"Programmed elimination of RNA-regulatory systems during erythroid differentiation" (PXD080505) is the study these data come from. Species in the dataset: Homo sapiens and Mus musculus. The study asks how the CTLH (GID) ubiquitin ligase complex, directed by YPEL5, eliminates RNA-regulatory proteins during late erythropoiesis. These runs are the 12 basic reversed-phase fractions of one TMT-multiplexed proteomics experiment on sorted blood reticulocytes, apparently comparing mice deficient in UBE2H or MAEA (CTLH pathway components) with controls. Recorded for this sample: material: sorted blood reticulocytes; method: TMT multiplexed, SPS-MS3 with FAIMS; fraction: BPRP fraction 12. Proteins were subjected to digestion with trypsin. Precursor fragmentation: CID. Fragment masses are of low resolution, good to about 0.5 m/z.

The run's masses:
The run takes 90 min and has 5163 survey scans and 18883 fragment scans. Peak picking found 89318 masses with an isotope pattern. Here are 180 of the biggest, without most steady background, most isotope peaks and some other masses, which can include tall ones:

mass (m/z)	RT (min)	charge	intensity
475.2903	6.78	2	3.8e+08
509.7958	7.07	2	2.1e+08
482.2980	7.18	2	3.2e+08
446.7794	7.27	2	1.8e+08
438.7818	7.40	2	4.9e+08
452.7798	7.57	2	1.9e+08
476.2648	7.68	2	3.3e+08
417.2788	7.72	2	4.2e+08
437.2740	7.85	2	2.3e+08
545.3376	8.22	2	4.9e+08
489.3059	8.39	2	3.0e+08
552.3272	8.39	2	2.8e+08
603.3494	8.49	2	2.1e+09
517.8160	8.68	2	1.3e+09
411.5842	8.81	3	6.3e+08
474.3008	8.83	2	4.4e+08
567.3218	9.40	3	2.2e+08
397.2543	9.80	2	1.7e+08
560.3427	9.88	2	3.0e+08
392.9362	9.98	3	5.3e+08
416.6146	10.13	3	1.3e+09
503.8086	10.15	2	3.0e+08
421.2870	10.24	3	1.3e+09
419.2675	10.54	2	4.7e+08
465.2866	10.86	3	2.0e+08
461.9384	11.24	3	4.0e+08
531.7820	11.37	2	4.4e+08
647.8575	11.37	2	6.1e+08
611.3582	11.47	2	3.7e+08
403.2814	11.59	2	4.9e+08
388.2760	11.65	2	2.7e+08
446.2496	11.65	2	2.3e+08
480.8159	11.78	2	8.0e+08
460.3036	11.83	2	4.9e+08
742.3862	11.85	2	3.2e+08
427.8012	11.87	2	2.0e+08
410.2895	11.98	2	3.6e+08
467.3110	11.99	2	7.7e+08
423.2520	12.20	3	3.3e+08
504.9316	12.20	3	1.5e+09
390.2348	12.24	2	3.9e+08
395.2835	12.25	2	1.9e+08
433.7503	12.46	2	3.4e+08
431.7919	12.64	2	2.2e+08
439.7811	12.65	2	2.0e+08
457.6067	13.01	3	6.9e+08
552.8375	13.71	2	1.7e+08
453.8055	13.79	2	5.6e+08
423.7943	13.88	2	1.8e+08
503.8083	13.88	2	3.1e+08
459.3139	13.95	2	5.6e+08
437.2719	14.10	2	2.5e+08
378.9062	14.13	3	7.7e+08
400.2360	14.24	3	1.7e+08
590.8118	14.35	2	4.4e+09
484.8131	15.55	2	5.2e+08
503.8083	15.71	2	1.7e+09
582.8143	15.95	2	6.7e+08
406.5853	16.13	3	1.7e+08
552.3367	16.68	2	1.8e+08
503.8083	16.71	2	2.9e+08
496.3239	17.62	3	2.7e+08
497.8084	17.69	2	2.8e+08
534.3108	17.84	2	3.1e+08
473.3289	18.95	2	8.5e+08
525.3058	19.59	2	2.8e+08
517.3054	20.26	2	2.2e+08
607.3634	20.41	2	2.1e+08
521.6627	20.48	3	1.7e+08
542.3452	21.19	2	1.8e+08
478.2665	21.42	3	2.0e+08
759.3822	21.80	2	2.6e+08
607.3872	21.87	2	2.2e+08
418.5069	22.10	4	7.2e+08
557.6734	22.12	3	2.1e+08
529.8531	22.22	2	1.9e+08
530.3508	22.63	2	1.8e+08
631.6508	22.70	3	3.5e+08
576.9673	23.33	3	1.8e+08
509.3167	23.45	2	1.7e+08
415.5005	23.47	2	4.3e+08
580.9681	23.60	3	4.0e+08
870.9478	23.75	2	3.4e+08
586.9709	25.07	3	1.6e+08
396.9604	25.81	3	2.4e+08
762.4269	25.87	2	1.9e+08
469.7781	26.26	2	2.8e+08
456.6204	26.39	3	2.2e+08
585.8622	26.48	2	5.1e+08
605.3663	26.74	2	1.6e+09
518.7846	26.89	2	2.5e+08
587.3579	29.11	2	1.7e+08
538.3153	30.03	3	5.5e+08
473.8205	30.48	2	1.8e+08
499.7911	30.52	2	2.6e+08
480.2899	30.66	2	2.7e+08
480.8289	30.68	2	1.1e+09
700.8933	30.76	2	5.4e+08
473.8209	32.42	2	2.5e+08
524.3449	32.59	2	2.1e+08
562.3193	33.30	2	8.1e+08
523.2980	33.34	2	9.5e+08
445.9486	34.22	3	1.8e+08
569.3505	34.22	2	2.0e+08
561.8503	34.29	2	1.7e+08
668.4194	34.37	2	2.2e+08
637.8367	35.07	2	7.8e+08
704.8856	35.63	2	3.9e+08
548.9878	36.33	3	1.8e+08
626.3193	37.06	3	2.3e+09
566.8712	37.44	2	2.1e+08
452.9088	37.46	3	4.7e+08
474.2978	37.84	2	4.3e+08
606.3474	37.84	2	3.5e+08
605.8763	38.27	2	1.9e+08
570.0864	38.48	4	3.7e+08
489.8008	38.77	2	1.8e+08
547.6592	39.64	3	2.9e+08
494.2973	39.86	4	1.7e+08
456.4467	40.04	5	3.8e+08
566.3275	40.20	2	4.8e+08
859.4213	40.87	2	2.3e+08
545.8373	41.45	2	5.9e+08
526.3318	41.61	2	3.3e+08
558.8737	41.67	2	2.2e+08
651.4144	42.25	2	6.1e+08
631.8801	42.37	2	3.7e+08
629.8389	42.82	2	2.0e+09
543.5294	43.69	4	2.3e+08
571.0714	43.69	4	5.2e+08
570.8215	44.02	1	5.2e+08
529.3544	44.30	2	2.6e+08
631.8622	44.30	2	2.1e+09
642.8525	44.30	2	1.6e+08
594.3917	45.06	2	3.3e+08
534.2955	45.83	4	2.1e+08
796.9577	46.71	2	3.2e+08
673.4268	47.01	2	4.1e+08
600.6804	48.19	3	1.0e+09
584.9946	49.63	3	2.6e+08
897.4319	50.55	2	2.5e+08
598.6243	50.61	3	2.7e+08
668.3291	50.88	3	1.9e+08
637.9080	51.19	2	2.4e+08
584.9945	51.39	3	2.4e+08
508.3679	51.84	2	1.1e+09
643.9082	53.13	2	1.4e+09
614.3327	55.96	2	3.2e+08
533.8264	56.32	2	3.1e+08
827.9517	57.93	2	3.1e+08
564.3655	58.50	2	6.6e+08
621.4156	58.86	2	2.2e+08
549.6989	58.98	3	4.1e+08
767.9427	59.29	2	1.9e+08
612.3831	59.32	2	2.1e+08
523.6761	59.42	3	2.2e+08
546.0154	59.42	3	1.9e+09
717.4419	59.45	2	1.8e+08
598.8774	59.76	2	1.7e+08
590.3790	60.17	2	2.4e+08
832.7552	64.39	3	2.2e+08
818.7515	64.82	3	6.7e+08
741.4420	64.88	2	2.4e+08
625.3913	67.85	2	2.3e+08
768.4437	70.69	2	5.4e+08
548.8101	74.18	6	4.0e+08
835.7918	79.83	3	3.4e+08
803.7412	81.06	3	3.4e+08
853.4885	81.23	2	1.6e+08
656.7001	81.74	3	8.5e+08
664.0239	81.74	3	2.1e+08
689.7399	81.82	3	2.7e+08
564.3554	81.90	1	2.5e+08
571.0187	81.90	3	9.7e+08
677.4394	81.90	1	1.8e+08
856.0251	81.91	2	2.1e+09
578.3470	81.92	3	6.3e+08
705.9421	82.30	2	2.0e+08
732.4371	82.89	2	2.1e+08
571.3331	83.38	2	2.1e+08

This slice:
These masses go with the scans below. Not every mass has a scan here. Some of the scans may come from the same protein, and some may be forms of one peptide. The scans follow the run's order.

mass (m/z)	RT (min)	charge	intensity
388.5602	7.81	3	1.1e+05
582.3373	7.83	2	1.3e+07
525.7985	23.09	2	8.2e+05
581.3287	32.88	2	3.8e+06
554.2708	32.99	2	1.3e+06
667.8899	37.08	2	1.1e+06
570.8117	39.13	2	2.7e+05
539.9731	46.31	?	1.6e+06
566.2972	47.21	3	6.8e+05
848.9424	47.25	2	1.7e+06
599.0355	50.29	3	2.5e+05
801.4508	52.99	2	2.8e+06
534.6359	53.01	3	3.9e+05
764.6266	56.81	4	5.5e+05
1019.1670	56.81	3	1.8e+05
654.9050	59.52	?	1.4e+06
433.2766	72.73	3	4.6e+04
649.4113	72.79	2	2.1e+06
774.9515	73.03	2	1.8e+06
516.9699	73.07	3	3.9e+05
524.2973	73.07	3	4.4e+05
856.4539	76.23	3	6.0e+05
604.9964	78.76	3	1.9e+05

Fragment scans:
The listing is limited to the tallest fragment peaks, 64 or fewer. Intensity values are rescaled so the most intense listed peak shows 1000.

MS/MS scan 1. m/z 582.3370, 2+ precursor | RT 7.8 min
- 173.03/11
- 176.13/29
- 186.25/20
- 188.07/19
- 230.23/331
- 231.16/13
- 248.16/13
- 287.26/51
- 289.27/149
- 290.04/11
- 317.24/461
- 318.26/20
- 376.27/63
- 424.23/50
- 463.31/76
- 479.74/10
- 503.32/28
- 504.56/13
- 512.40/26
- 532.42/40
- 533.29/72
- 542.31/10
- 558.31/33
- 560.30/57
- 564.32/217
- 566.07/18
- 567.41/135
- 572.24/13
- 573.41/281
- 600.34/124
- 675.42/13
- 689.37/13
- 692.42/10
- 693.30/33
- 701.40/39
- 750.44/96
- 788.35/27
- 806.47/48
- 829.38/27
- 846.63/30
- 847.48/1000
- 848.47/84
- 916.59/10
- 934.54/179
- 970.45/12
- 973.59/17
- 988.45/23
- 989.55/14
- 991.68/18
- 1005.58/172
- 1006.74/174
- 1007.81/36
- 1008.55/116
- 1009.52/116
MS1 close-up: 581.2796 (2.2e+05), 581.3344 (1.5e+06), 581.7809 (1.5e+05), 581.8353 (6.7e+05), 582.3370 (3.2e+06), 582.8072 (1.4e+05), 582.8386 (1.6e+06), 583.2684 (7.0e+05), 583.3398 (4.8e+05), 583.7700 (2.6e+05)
Ranked matches:
1) [TMT6plex]-SPGETSK[TMT6plex]: near certain
Source protein: NSFL1 cofactor p47 (Nsfl1c, Q9CZ44)
Fragment ions:
* 376.27 = y1
* 463.31 = y2
* 564.32 = y3
* 693.30 = y4
* 750.44 = y5
* 847.48 = y6
* 424.23 = y6^2
* 317.24 = b1
* 600.34 = b4
* 701.40 = b5
* 788.35 = b6
* 829.38 = y6-18
* 289.27 = a1
* 573.41 = precursor-18^2
* 848.47 = y6+i

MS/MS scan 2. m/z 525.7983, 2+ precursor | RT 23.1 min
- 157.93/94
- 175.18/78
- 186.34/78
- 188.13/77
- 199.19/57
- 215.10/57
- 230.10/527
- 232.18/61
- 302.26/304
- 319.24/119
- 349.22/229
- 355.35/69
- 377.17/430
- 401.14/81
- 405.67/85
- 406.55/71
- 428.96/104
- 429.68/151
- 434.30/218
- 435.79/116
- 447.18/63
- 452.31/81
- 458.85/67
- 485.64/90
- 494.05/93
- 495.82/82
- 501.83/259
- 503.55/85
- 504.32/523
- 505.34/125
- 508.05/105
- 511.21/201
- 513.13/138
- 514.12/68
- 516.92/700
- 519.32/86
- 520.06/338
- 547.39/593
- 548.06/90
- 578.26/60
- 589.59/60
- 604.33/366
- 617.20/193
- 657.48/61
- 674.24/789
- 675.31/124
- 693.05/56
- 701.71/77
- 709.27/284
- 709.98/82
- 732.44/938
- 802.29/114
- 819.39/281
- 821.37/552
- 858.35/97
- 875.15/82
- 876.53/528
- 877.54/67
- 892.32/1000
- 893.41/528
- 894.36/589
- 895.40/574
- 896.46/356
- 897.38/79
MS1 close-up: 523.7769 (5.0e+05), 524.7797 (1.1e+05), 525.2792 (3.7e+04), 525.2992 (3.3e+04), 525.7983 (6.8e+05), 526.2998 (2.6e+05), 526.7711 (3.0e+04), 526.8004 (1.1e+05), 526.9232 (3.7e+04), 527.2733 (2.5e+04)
Ranked matches:
1) [TMT6plex]-FGLGQSGR: near certain
Source protein: CLIP-associating protein 1 (Clasp1, Q80TV8)
Fragment ions:
* 175.18 = y1
* 232.18 = y2
* 319.24 = y3
* 447.18 = y4
* 504.32 = y5
* 617.20 = y6
* 674.24 = y7
* 377.17 = b1
* 434.30 = b2
* 547.39 = b3
* 604.33 = b4
* 732.44 = b5
* 819.39 = b6
* 876.53 = b7
* 802.29 = b6-17
* 858.35 = b7-18
* 349.22 = a1
* 519.32 = a3
* 516.92 = precursor-18^2
* 505.34 = y5+i
* 675.31 = y7+i
* 877.54 = b7+i

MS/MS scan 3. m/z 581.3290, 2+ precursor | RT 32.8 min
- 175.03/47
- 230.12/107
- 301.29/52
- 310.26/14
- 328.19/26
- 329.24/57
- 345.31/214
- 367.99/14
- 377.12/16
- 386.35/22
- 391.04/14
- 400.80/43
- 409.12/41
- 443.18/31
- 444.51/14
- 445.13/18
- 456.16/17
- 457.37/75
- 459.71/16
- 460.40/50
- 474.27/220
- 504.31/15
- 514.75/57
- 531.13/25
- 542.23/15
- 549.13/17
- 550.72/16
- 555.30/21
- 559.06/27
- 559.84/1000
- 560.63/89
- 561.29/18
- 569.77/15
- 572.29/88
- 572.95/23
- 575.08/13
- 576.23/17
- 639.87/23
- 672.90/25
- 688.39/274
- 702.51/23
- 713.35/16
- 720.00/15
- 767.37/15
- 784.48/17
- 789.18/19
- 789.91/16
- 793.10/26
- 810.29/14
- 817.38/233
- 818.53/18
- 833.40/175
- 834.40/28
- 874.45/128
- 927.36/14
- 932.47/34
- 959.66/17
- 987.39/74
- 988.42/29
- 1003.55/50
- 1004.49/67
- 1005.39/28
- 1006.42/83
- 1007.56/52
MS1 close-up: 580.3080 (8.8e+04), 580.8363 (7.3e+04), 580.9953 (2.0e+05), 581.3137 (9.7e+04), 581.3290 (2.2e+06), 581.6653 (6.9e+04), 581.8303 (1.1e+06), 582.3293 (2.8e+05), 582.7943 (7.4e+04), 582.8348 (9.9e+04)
Ranked matches:
1) [TMT6plex]-VMVEEGLR: near certain
Source protein: Phosphatidylserine lipase ABHD16A (Abhd16a, Q9Z1Q2)
Fragment ions:
* 175.03 = y1
* 345.31 = y3
* 474.27 = y4
* 702.51 = y6
* 833.40 = y7
* 329.24 = b1
* 460.40 = b2
* 688.39 = b4
* 817.38 = b5
* 874.45 = b6
* 987.39 = b7
* 328.19 = y3-17
* 457.37 = y4-17
* 301.29 = a1
* 572.29 = precursor-18^2
* 818.53 = b5+i
* 834.40 = y7+i
* 988.42 = b7+i

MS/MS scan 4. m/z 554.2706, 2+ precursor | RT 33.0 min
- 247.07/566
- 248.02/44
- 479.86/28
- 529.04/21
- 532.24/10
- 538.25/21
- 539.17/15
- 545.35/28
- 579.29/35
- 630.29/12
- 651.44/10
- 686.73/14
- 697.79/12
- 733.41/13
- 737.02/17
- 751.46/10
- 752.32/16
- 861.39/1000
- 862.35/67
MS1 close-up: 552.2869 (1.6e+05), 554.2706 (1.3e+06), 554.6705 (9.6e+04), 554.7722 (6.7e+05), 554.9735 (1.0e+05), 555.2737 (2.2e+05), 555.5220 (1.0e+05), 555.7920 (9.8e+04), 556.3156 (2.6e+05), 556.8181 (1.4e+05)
Ranked matches:
1) [TMT6plex]-FSDPGQPM: toss-up
Source protein: Nucleosome assembly protein 1-like 4 (Nap1l4, Q78ZA7), if the peptide is right
Fragment ions:
* 247.07 = y2
* 579.29 = b3
* 733.41 = b5
* 861.39 = b6
* 545.35 = precursor-18^2
* 862.35 = b6+i

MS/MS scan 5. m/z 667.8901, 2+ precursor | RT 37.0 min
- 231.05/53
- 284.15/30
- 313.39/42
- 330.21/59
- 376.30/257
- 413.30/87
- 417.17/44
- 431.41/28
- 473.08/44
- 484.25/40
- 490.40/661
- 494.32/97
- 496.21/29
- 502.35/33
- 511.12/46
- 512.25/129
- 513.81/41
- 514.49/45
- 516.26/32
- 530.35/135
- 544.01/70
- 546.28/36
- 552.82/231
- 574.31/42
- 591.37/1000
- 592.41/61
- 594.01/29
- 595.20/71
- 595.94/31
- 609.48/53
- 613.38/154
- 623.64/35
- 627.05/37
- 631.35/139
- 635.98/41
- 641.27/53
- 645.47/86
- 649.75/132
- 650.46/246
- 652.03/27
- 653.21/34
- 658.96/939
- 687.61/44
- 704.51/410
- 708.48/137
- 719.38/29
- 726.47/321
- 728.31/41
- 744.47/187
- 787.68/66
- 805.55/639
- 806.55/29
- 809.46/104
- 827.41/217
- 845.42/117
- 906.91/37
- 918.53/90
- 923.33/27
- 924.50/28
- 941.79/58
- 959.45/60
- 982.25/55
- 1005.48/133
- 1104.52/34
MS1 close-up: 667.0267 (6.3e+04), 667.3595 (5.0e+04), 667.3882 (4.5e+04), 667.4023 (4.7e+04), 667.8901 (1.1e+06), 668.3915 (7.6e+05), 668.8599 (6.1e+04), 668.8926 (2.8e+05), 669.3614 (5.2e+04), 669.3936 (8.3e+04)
Ranked matches:
1) TEVSLTLTNK[TMT6plex]: near certain
Source protein: Ras GTPase-activating-like protein IQGAP1 (Iqgap1, Q9JKF1)
Fragment ions:
* 376.30 = y1
* 490.40 = y2
* 591.37 = y3
* 704.51 = y4
* 805.55 = y5
* 918.53 = y6
* 552.82 = y8^2
* 231.05 = b2
* 330.21 = b3
* 417.17 = b4
* 530.35 = b5
* 631.35 = b6
* 744.47 = b7
* 845.42 = b8
* 959.45 = b9
* 574.31 = y3-17
* 494.32 = y7-18^2
* 512.25 = b5-18
* 613.38 = b6-18
* 726.47 = b7-18
* 827.41 = b8-18
* 502.35 = a5
* 658.96 = precursor-18^2
* 592.41 = y3+i
* 806.55 = y5+i

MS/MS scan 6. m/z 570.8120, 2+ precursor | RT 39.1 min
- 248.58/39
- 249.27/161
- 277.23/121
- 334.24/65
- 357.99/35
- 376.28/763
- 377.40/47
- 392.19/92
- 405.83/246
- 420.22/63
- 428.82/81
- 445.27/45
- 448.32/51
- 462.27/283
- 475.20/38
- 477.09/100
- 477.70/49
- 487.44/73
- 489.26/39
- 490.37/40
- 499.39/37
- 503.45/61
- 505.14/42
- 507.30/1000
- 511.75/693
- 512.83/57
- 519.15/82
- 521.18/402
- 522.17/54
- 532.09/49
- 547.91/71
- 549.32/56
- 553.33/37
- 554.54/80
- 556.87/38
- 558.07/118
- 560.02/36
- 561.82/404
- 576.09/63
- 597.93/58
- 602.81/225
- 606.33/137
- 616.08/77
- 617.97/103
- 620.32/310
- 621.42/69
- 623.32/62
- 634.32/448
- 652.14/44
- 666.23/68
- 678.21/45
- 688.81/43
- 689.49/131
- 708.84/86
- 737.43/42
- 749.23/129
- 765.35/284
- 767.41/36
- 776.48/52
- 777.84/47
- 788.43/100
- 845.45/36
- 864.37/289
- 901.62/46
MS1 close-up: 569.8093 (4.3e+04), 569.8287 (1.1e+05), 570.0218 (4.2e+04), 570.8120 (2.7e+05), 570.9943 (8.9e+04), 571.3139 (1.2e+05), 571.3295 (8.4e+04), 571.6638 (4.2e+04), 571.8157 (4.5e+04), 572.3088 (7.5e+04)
Ranked matches:
1) YLDELMK[TMT6plex]: near certain
Source protein: Ras GTPase-activating-like protein IQGAP1 (Iqgap1, Q9JKF1)
Fragment ions:
* 376.28 = y1
* 507.30 = y2
* 620.32 = y3
* 864.37 = y5
* 277.23 = b2
* 392.19 = b3
* 521.18 = b4
* 634.32 = b5
* 765.35 = b6
* 490.37 = y2-17
* 249.27 = a2
* 606.33 = a5
* 561.82 = precursor-18^2
* 377.40 = y1+i
* 522.17 = b4+i
* 621.42 = y3+i

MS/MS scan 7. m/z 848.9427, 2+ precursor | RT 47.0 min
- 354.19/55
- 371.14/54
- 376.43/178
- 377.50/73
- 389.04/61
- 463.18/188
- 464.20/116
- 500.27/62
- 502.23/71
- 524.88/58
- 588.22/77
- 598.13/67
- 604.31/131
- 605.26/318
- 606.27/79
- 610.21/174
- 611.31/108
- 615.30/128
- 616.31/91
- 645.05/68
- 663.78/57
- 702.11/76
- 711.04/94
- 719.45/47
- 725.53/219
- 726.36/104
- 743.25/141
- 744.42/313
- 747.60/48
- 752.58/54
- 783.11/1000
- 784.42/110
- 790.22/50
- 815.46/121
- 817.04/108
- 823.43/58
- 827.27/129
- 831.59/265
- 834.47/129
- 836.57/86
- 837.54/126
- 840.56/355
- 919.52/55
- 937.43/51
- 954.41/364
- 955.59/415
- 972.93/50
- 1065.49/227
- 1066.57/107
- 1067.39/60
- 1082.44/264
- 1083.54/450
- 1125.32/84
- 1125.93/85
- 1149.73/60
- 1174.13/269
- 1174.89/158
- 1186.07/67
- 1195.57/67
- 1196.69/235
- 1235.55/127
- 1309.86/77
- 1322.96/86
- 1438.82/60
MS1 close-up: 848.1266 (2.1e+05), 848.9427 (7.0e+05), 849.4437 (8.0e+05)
Ranked matches:
1) MQELLQTQDFSK[TMT6plex]: near certain
Source protein: EH domain-containing protein 1 (Ehd1, Q9WVK4)
Fragment ions:
* 463.18 = y2
* 610.21 = y3
* 954.41 = y6
* 1082.44 = y7
* 1195.57 = y8
* 719.45 = y10^2
* 783.11 = y11^2
* 389.04 = b3
* 502.23 = b4
* 615.30 = b5
* 743.25 = b6
* 937.43 = y6-17
* 1065.49 = y7-17
* 371.14 = b3-18
* 827.27 = b7-17
* 1066.57 = y7-17+i

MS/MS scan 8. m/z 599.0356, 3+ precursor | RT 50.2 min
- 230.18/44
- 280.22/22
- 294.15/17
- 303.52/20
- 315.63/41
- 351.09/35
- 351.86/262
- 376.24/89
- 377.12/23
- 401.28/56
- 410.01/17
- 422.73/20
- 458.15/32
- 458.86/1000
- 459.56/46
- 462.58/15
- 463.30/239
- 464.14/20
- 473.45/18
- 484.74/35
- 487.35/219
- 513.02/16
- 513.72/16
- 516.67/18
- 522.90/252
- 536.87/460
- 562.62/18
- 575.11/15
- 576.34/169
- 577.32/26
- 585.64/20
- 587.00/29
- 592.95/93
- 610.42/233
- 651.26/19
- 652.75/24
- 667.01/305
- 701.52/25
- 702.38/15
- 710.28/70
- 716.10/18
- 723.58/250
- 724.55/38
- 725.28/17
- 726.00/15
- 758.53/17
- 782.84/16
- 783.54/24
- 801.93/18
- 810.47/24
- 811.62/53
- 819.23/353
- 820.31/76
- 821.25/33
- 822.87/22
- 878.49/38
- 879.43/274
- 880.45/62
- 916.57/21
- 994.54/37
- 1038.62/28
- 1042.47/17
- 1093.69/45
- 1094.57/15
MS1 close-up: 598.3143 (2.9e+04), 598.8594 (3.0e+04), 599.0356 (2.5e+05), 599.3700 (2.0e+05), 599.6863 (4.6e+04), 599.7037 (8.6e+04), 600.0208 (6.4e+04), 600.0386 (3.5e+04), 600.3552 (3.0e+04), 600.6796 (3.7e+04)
Ranked matches:
1) [TMT6plex]-K[TMT6plex]DVDGVFLSK[TMT6plex]: near certain
Source protein: Keratin, type II cytoskeletal 78 (KRT78, Q8N1N4, Homo sapiens) (or a close relative), a common contaminant
Fragment ions:
* 376.24 = y1
* 463.30 = y2
* 576.34 = y3
* 723.58 = y4
* 879.43 = y6
* 994.54 = y7
* 1093.69 = y8
* 351.86 = b2^2
* 401.28 = b3^2
* 916.57 = b4
* 458.86 = b4^2
* 487.35 = b5^2
* 536.87 = b6^2
* 610.42 = b7^2
* 667.01 = b8^2
* 783.54 = b3-18
* 701.52 = b9-18^2
* 592.95 = precursor-18^3
* 377.12 = y1+i
* 464.14 = y2+i
* 577.32 = y3+i
* 724.55 = y4+i
* 880.45 = y6+i
* 1094.57 = y8+i

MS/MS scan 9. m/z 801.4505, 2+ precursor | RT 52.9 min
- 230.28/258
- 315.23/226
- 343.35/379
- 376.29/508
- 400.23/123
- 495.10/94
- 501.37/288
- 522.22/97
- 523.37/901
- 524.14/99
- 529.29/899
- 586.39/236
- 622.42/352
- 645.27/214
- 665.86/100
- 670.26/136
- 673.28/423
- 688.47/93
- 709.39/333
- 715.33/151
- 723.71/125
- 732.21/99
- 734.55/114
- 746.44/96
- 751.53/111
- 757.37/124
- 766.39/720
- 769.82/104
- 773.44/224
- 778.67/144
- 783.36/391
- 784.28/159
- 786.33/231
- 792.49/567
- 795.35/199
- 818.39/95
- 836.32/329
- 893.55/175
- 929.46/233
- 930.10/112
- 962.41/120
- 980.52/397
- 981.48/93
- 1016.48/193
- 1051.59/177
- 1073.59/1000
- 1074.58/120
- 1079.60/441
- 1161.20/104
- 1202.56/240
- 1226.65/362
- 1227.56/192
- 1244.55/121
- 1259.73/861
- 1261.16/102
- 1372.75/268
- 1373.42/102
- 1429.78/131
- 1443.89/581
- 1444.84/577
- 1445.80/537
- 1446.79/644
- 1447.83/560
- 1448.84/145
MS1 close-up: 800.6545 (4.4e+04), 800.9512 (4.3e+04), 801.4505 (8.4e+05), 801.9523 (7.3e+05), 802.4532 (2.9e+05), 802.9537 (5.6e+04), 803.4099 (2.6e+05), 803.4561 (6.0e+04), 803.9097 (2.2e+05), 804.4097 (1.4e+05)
Ranked matches:
1) [TMT6plex]-LGEGSYGSVFK[TMT6plex]: near certain
Source protein: Serine/threonine-protein kinase 3 (Stk3, Q9JI10)
Fragment ions:
* 376.29 = y1
* 523.37 = y2
* 622.42 = y3
* 709.39 = y4
* 766.39 = y5
* 929.46 = y6
* 1016.48 = y7
* 1073.59 = y8
* 1202.56 = y9
* 1259.73 = y10
* 343.35 = b1
* 400.23 = b2
* 529.29 = b3
* 586.39 = b4
* 673.28 = b5
* 836.32 = b6
* 893.55 = b7
* 980.52 = b8
* 1079.60 = b9
* 1226.65 = b10
* 818.39 = b6-18
* 962.41 = b8-18
* 315.23 = a1
* 501.37 = a3
* 1051.59 = a9
* 792.49 = precursor-18^2
* 981.48 = b8+i
* 1074.58 = y8+i
* 1227.56 = b10+i

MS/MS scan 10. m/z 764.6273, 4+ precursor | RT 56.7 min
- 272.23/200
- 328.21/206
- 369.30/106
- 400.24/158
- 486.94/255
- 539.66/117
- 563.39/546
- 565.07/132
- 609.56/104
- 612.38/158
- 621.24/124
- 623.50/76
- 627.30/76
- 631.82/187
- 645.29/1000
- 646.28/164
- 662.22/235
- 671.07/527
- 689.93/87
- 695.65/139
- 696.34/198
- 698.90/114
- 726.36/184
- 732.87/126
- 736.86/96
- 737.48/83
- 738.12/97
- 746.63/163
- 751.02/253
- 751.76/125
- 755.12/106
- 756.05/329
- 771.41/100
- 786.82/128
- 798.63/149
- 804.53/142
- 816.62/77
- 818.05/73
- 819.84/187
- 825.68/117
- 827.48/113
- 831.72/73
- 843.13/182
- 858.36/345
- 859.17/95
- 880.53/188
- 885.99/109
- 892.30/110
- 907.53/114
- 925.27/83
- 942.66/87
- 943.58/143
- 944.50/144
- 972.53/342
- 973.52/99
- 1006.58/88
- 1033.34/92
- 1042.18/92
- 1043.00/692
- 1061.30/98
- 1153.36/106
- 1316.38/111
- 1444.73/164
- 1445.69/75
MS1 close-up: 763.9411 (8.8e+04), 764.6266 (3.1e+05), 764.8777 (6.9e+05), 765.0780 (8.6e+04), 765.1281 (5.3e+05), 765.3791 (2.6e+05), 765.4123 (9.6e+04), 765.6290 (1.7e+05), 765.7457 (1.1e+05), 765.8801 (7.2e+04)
Ranked matches:
1) [TMT6plex]-AASSVPETPTAVPAASSSSWDTYYQPR: near certain
Source protein: Phosphatidylserine lipase ABHD16A (Abhd16a, Q9Z1Q2)
Fragment ions:
* 272.23 = y2
* 400.24 = y3
* 563.39 = y4
* 726.36 = y5
* 827.48 = y6
* 858.36 = y15^2
* 943.58 = y17^2
* 645.29 = b5
* 972.53 = b8
* 671.07 = b12^2
* 755.12 = b14^2
* 627.30 = b5-18
* 944.50 = a8
* 646.28 = b5+i
* 973.52 = b8+i

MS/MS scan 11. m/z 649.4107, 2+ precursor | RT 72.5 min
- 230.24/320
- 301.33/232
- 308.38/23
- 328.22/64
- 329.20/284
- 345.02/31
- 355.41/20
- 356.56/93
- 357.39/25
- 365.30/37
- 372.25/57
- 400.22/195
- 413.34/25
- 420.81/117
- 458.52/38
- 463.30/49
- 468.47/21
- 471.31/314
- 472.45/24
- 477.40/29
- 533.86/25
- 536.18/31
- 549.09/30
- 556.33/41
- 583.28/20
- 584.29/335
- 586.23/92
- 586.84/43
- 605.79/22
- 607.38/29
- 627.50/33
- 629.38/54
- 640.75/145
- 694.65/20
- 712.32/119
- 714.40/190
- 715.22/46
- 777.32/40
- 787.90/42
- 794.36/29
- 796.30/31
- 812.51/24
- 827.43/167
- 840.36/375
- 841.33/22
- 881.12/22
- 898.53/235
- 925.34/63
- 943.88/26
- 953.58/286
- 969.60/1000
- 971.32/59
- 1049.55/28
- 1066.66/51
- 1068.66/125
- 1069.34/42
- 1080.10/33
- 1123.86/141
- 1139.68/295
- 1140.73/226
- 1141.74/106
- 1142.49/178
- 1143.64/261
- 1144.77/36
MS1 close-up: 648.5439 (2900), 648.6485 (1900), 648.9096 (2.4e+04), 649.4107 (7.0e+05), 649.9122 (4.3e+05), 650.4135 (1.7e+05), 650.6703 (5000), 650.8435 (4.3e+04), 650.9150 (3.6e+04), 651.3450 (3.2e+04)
Ranked matches:
1) [TMT6plex]-VAAIQQILGR: near certain
Source protein: Superkiller complex protein 3 (Skic3, F8VPK0)
Fragment ions:
* 586.23 = y5
* 714.40 = y6
* 827.43 = y7
* 898.53 = y8
* 969.60 = y9
* 329.20 = b1
* 400.22 = b2
* 471.31 = b3
* 584.29 = b4
* 712.32 = b5
* 840.36 = b6
* 953.58 = b7
* 1066.66 = b8
* 328.22 = y3-17
* 1049.55 = b8-17
* 301.33 = a1
* 372.25 = a2
* 556.33 = a4
* 812.51 = a6
* 472.45 = b3+i
* 715.22 = y6+i
* 841.33 = b6+i

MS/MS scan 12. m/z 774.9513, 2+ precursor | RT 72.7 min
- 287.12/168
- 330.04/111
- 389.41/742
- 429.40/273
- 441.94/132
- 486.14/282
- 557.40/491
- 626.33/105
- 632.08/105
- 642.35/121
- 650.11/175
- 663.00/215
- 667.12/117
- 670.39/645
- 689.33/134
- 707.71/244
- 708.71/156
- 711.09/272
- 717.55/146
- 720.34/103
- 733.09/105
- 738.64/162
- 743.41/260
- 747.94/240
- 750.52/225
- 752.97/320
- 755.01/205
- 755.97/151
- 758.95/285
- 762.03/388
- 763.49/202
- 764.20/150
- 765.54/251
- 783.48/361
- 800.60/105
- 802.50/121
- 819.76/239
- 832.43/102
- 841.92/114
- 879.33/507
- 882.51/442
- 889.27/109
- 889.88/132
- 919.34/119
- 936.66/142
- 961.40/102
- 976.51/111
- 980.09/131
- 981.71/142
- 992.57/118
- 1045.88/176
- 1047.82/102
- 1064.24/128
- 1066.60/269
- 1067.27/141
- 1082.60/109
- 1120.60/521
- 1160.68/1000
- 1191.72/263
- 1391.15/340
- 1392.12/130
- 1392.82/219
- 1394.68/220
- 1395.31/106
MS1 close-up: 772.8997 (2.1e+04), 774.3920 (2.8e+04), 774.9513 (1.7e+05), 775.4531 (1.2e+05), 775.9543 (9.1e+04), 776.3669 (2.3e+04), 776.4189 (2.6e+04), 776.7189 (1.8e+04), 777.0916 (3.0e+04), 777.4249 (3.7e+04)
Ranked matches:
1) [TMT6plex]-GAAGALLVYDITR: near certain
Source protein: Ras-related protein Rab-2A (Rab2a, P53994) (or a close relative)
Fragment ions:
* 389.41 = y3
* 879.33 = y7
* 992.57 = y8
* 1120.60 = y10
* 1191.72 = y11
* 632.08 = y12^2
* 287.12 = b1
* 429.40 = b3
* 557.40 = b5
* 670.39 = b6
* 783.48 = b7
* 882.51 = b8
* 1160.68 = b10
* 765.54 = b7-18

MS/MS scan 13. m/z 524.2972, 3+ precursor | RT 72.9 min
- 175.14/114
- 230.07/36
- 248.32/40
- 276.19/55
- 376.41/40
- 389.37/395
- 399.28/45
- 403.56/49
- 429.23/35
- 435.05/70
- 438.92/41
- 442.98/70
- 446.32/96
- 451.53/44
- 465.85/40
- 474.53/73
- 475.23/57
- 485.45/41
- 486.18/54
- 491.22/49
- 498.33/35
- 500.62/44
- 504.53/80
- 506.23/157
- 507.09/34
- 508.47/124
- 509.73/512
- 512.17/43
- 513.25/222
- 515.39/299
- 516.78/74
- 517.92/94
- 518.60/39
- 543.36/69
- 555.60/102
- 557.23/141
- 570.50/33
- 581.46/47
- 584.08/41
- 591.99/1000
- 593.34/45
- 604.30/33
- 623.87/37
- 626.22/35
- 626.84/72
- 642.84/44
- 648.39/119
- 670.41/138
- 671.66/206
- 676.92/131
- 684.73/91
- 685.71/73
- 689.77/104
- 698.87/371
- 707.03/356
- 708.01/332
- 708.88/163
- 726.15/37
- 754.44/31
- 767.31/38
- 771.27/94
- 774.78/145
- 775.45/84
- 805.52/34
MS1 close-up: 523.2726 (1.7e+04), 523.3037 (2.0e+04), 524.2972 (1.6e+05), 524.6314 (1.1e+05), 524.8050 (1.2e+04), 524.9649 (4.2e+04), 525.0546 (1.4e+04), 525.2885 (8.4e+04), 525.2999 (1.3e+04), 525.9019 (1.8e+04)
Relative to scan 12, the neutral mass is about 21.98 Da heavier. Shared peaks include that scan's b3, b5, b6 and y3. Shifted by that mass, divided by the ion's charge: that scan's y12^2 to 642.84.
Ranked matches:
1) [TMT6plex]-GAAGALLVYDITR + a sodium ion in place of a proton (+21.982 Da) (site open): very likely
Source protein: Ras-related protein Rab-2A (Rab2a, P53994) (or a close relative)
Fragment ions:
* 175.14 = y1
* 276.19 = y2
* 389.37 = y3
* 543.36 = y9^2
* 642.84 = y12^2
* 429.23 = b3
* 486.18 = b4
* 557.23 = b5
* 670.41 = b6
* 591.99 = b10^2
* 648.39 = b11^2
* 698.87 = b12^2

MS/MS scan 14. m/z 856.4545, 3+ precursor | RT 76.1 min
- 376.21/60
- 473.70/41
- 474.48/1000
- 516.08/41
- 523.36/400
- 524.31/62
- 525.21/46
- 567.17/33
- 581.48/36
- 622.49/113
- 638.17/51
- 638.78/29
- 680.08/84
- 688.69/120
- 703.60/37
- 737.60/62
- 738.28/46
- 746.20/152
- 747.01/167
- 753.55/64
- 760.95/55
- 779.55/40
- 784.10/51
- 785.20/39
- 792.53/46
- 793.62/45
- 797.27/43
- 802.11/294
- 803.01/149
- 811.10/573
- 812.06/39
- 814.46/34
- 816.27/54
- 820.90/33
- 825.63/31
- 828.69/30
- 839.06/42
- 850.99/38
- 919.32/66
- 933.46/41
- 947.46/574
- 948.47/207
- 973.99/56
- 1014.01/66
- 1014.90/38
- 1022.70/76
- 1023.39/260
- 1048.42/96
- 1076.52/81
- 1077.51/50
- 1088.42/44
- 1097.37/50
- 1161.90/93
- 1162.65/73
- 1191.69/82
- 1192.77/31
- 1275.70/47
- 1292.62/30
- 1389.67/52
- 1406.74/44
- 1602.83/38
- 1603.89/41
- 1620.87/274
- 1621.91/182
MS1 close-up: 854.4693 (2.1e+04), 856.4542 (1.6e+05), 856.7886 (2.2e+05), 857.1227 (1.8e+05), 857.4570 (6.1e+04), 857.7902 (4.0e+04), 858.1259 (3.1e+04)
Ranked matches:
1) EK[TMT6plex]FEGVELNTDEPPMVFK[TMT6plex]: near certain
Source protein: Ubiquitin carboxyl-terminal hydrolase 14 (Usp14, Q9JMA1)
Fragment ions:
* 376.21 = y1
* 523.36 = y2
* 622.49 = y3
* 753.55 = y4
* 947.46 = y6
* 474.48 = y6^2
* 1076.52 = y7
* 1191.69 = y8
* 1292.62 = y9
* 1406.74 = y10
* 1048.42 = b7
* 1161.90 = b8
* 581.48 = b8^2
* 1275.70 = b9
* 688.69 = b10^2
* 1620.87 = b12
* 811.10 = b12^2
* 1023.39 = b16^2
* 680.08 = b10-18^2
* 1602.83 = b12-18
* 802.11 = b12-18^2
* 792.53 = a5
* 746.20 = b11^2 or b4-17
* 524.31 = y2+i
* 948.47 = y6+i
* 1077.51 = y7+i
* 1192.77 = y8+i
* 1621.91 = b12+i

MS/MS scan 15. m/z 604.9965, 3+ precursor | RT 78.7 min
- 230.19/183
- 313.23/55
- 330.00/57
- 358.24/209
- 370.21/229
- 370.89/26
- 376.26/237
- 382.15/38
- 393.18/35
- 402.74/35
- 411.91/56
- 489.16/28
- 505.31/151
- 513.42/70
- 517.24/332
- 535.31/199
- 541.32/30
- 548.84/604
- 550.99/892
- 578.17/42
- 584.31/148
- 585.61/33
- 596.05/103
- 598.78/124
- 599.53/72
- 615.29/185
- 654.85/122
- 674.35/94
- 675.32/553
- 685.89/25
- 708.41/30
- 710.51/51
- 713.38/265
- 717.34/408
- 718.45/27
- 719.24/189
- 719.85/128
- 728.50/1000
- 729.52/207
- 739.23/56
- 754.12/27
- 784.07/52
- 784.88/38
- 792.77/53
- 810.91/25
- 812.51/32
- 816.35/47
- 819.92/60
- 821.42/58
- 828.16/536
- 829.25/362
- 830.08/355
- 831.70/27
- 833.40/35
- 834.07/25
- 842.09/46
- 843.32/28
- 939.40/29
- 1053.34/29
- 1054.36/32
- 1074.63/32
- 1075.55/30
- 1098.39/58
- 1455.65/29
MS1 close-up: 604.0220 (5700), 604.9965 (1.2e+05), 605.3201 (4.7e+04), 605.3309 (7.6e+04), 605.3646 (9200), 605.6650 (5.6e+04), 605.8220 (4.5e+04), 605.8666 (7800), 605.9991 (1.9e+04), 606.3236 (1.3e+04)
Ranked matches: no confident match

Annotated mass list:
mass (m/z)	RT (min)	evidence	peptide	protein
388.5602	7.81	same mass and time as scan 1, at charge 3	[TMT6plex]-SPGETSK[TMT6plex]	Nsfl1c
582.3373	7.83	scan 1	[TMT6plex]-SPGETSK[TMT6plex]	Nsfl1c
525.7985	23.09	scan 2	[TMT6plex]-FGLGQSGR	Clasp1
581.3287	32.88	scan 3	[TMT6plex]-VMVEEGLR	Abhd16a
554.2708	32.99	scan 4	[TMT6plex]-FSDPGQPM (uncertain)	Nap1l4, if the peptide is right
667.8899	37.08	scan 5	TEVSLTLTNK[TMT6plex]	Iqgap1
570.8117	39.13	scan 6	YLDELMK[TMT6plex]	Iqgap1
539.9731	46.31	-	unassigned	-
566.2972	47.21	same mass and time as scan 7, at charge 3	MQELLQTQDFSK[TMT6plex]	Ehd1
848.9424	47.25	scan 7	MQELLQTQDFSK[TMT6plex]	Ehd1
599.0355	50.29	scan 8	[TMT6plex]-K[TMT6plex]DVDGVFLSK[TMT6plex]	KRT78 of Homo sapiens (or a close relative), a contaminant
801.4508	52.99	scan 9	[TMT6plex]-LGEGSYGSVFK[TMT6plex]	Stk3
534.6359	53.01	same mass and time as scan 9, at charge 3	[TMT6plex]-LGEGSYGSVFK[TMT6plex]	Stk3
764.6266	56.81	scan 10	[TMT6plex]-AASSVPETPTAVPAASSSSWDTYYQPR	Abhd16a
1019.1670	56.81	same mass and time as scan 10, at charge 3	[TMT6plex]-AASSVPETPTAVPAASSSSWDTYYQPR	Abhd16a
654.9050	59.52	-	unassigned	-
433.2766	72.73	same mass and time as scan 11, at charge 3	[TMT6plex]-VAAIQQILGR	Skic3
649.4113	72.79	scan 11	[TMT6plex]-VAAIQQILGR	Skic3
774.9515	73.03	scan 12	[TMT6plex]-GAAGALLVYDITR	Rab2a (or a close relative)
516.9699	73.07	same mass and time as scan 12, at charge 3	[TMT6plex]-GAAGALLVYDITR	Rab2a (or a close relative)
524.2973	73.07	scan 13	[TMT6plex]-GAAGALLVYDITR plus a sodium ion in place of a proton (+21.982 Da), site not determined	Rab2a (or a close relative)
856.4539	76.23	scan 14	EK[TMT6plex]FEGVELNTDEPPMVFK[TMT6plex]	Usp14
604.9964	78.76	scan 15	unassigned	-

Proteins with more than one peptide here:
- Scans 3 and 10: 2 peptides of Phosphatidylserine lipase ABHD16A (Abhd16a, Q9Z1Q2). These scans cover residues 25-51 and 461-468 of its 558 residues.
- Scans 5 and 6: 2 peptides of Ras GTPase-activating-like protein IQGAP1 (Iqgap1, Q9JKF1). These scans cover residues 497-503 and 1359-1368 of its 1657 residues.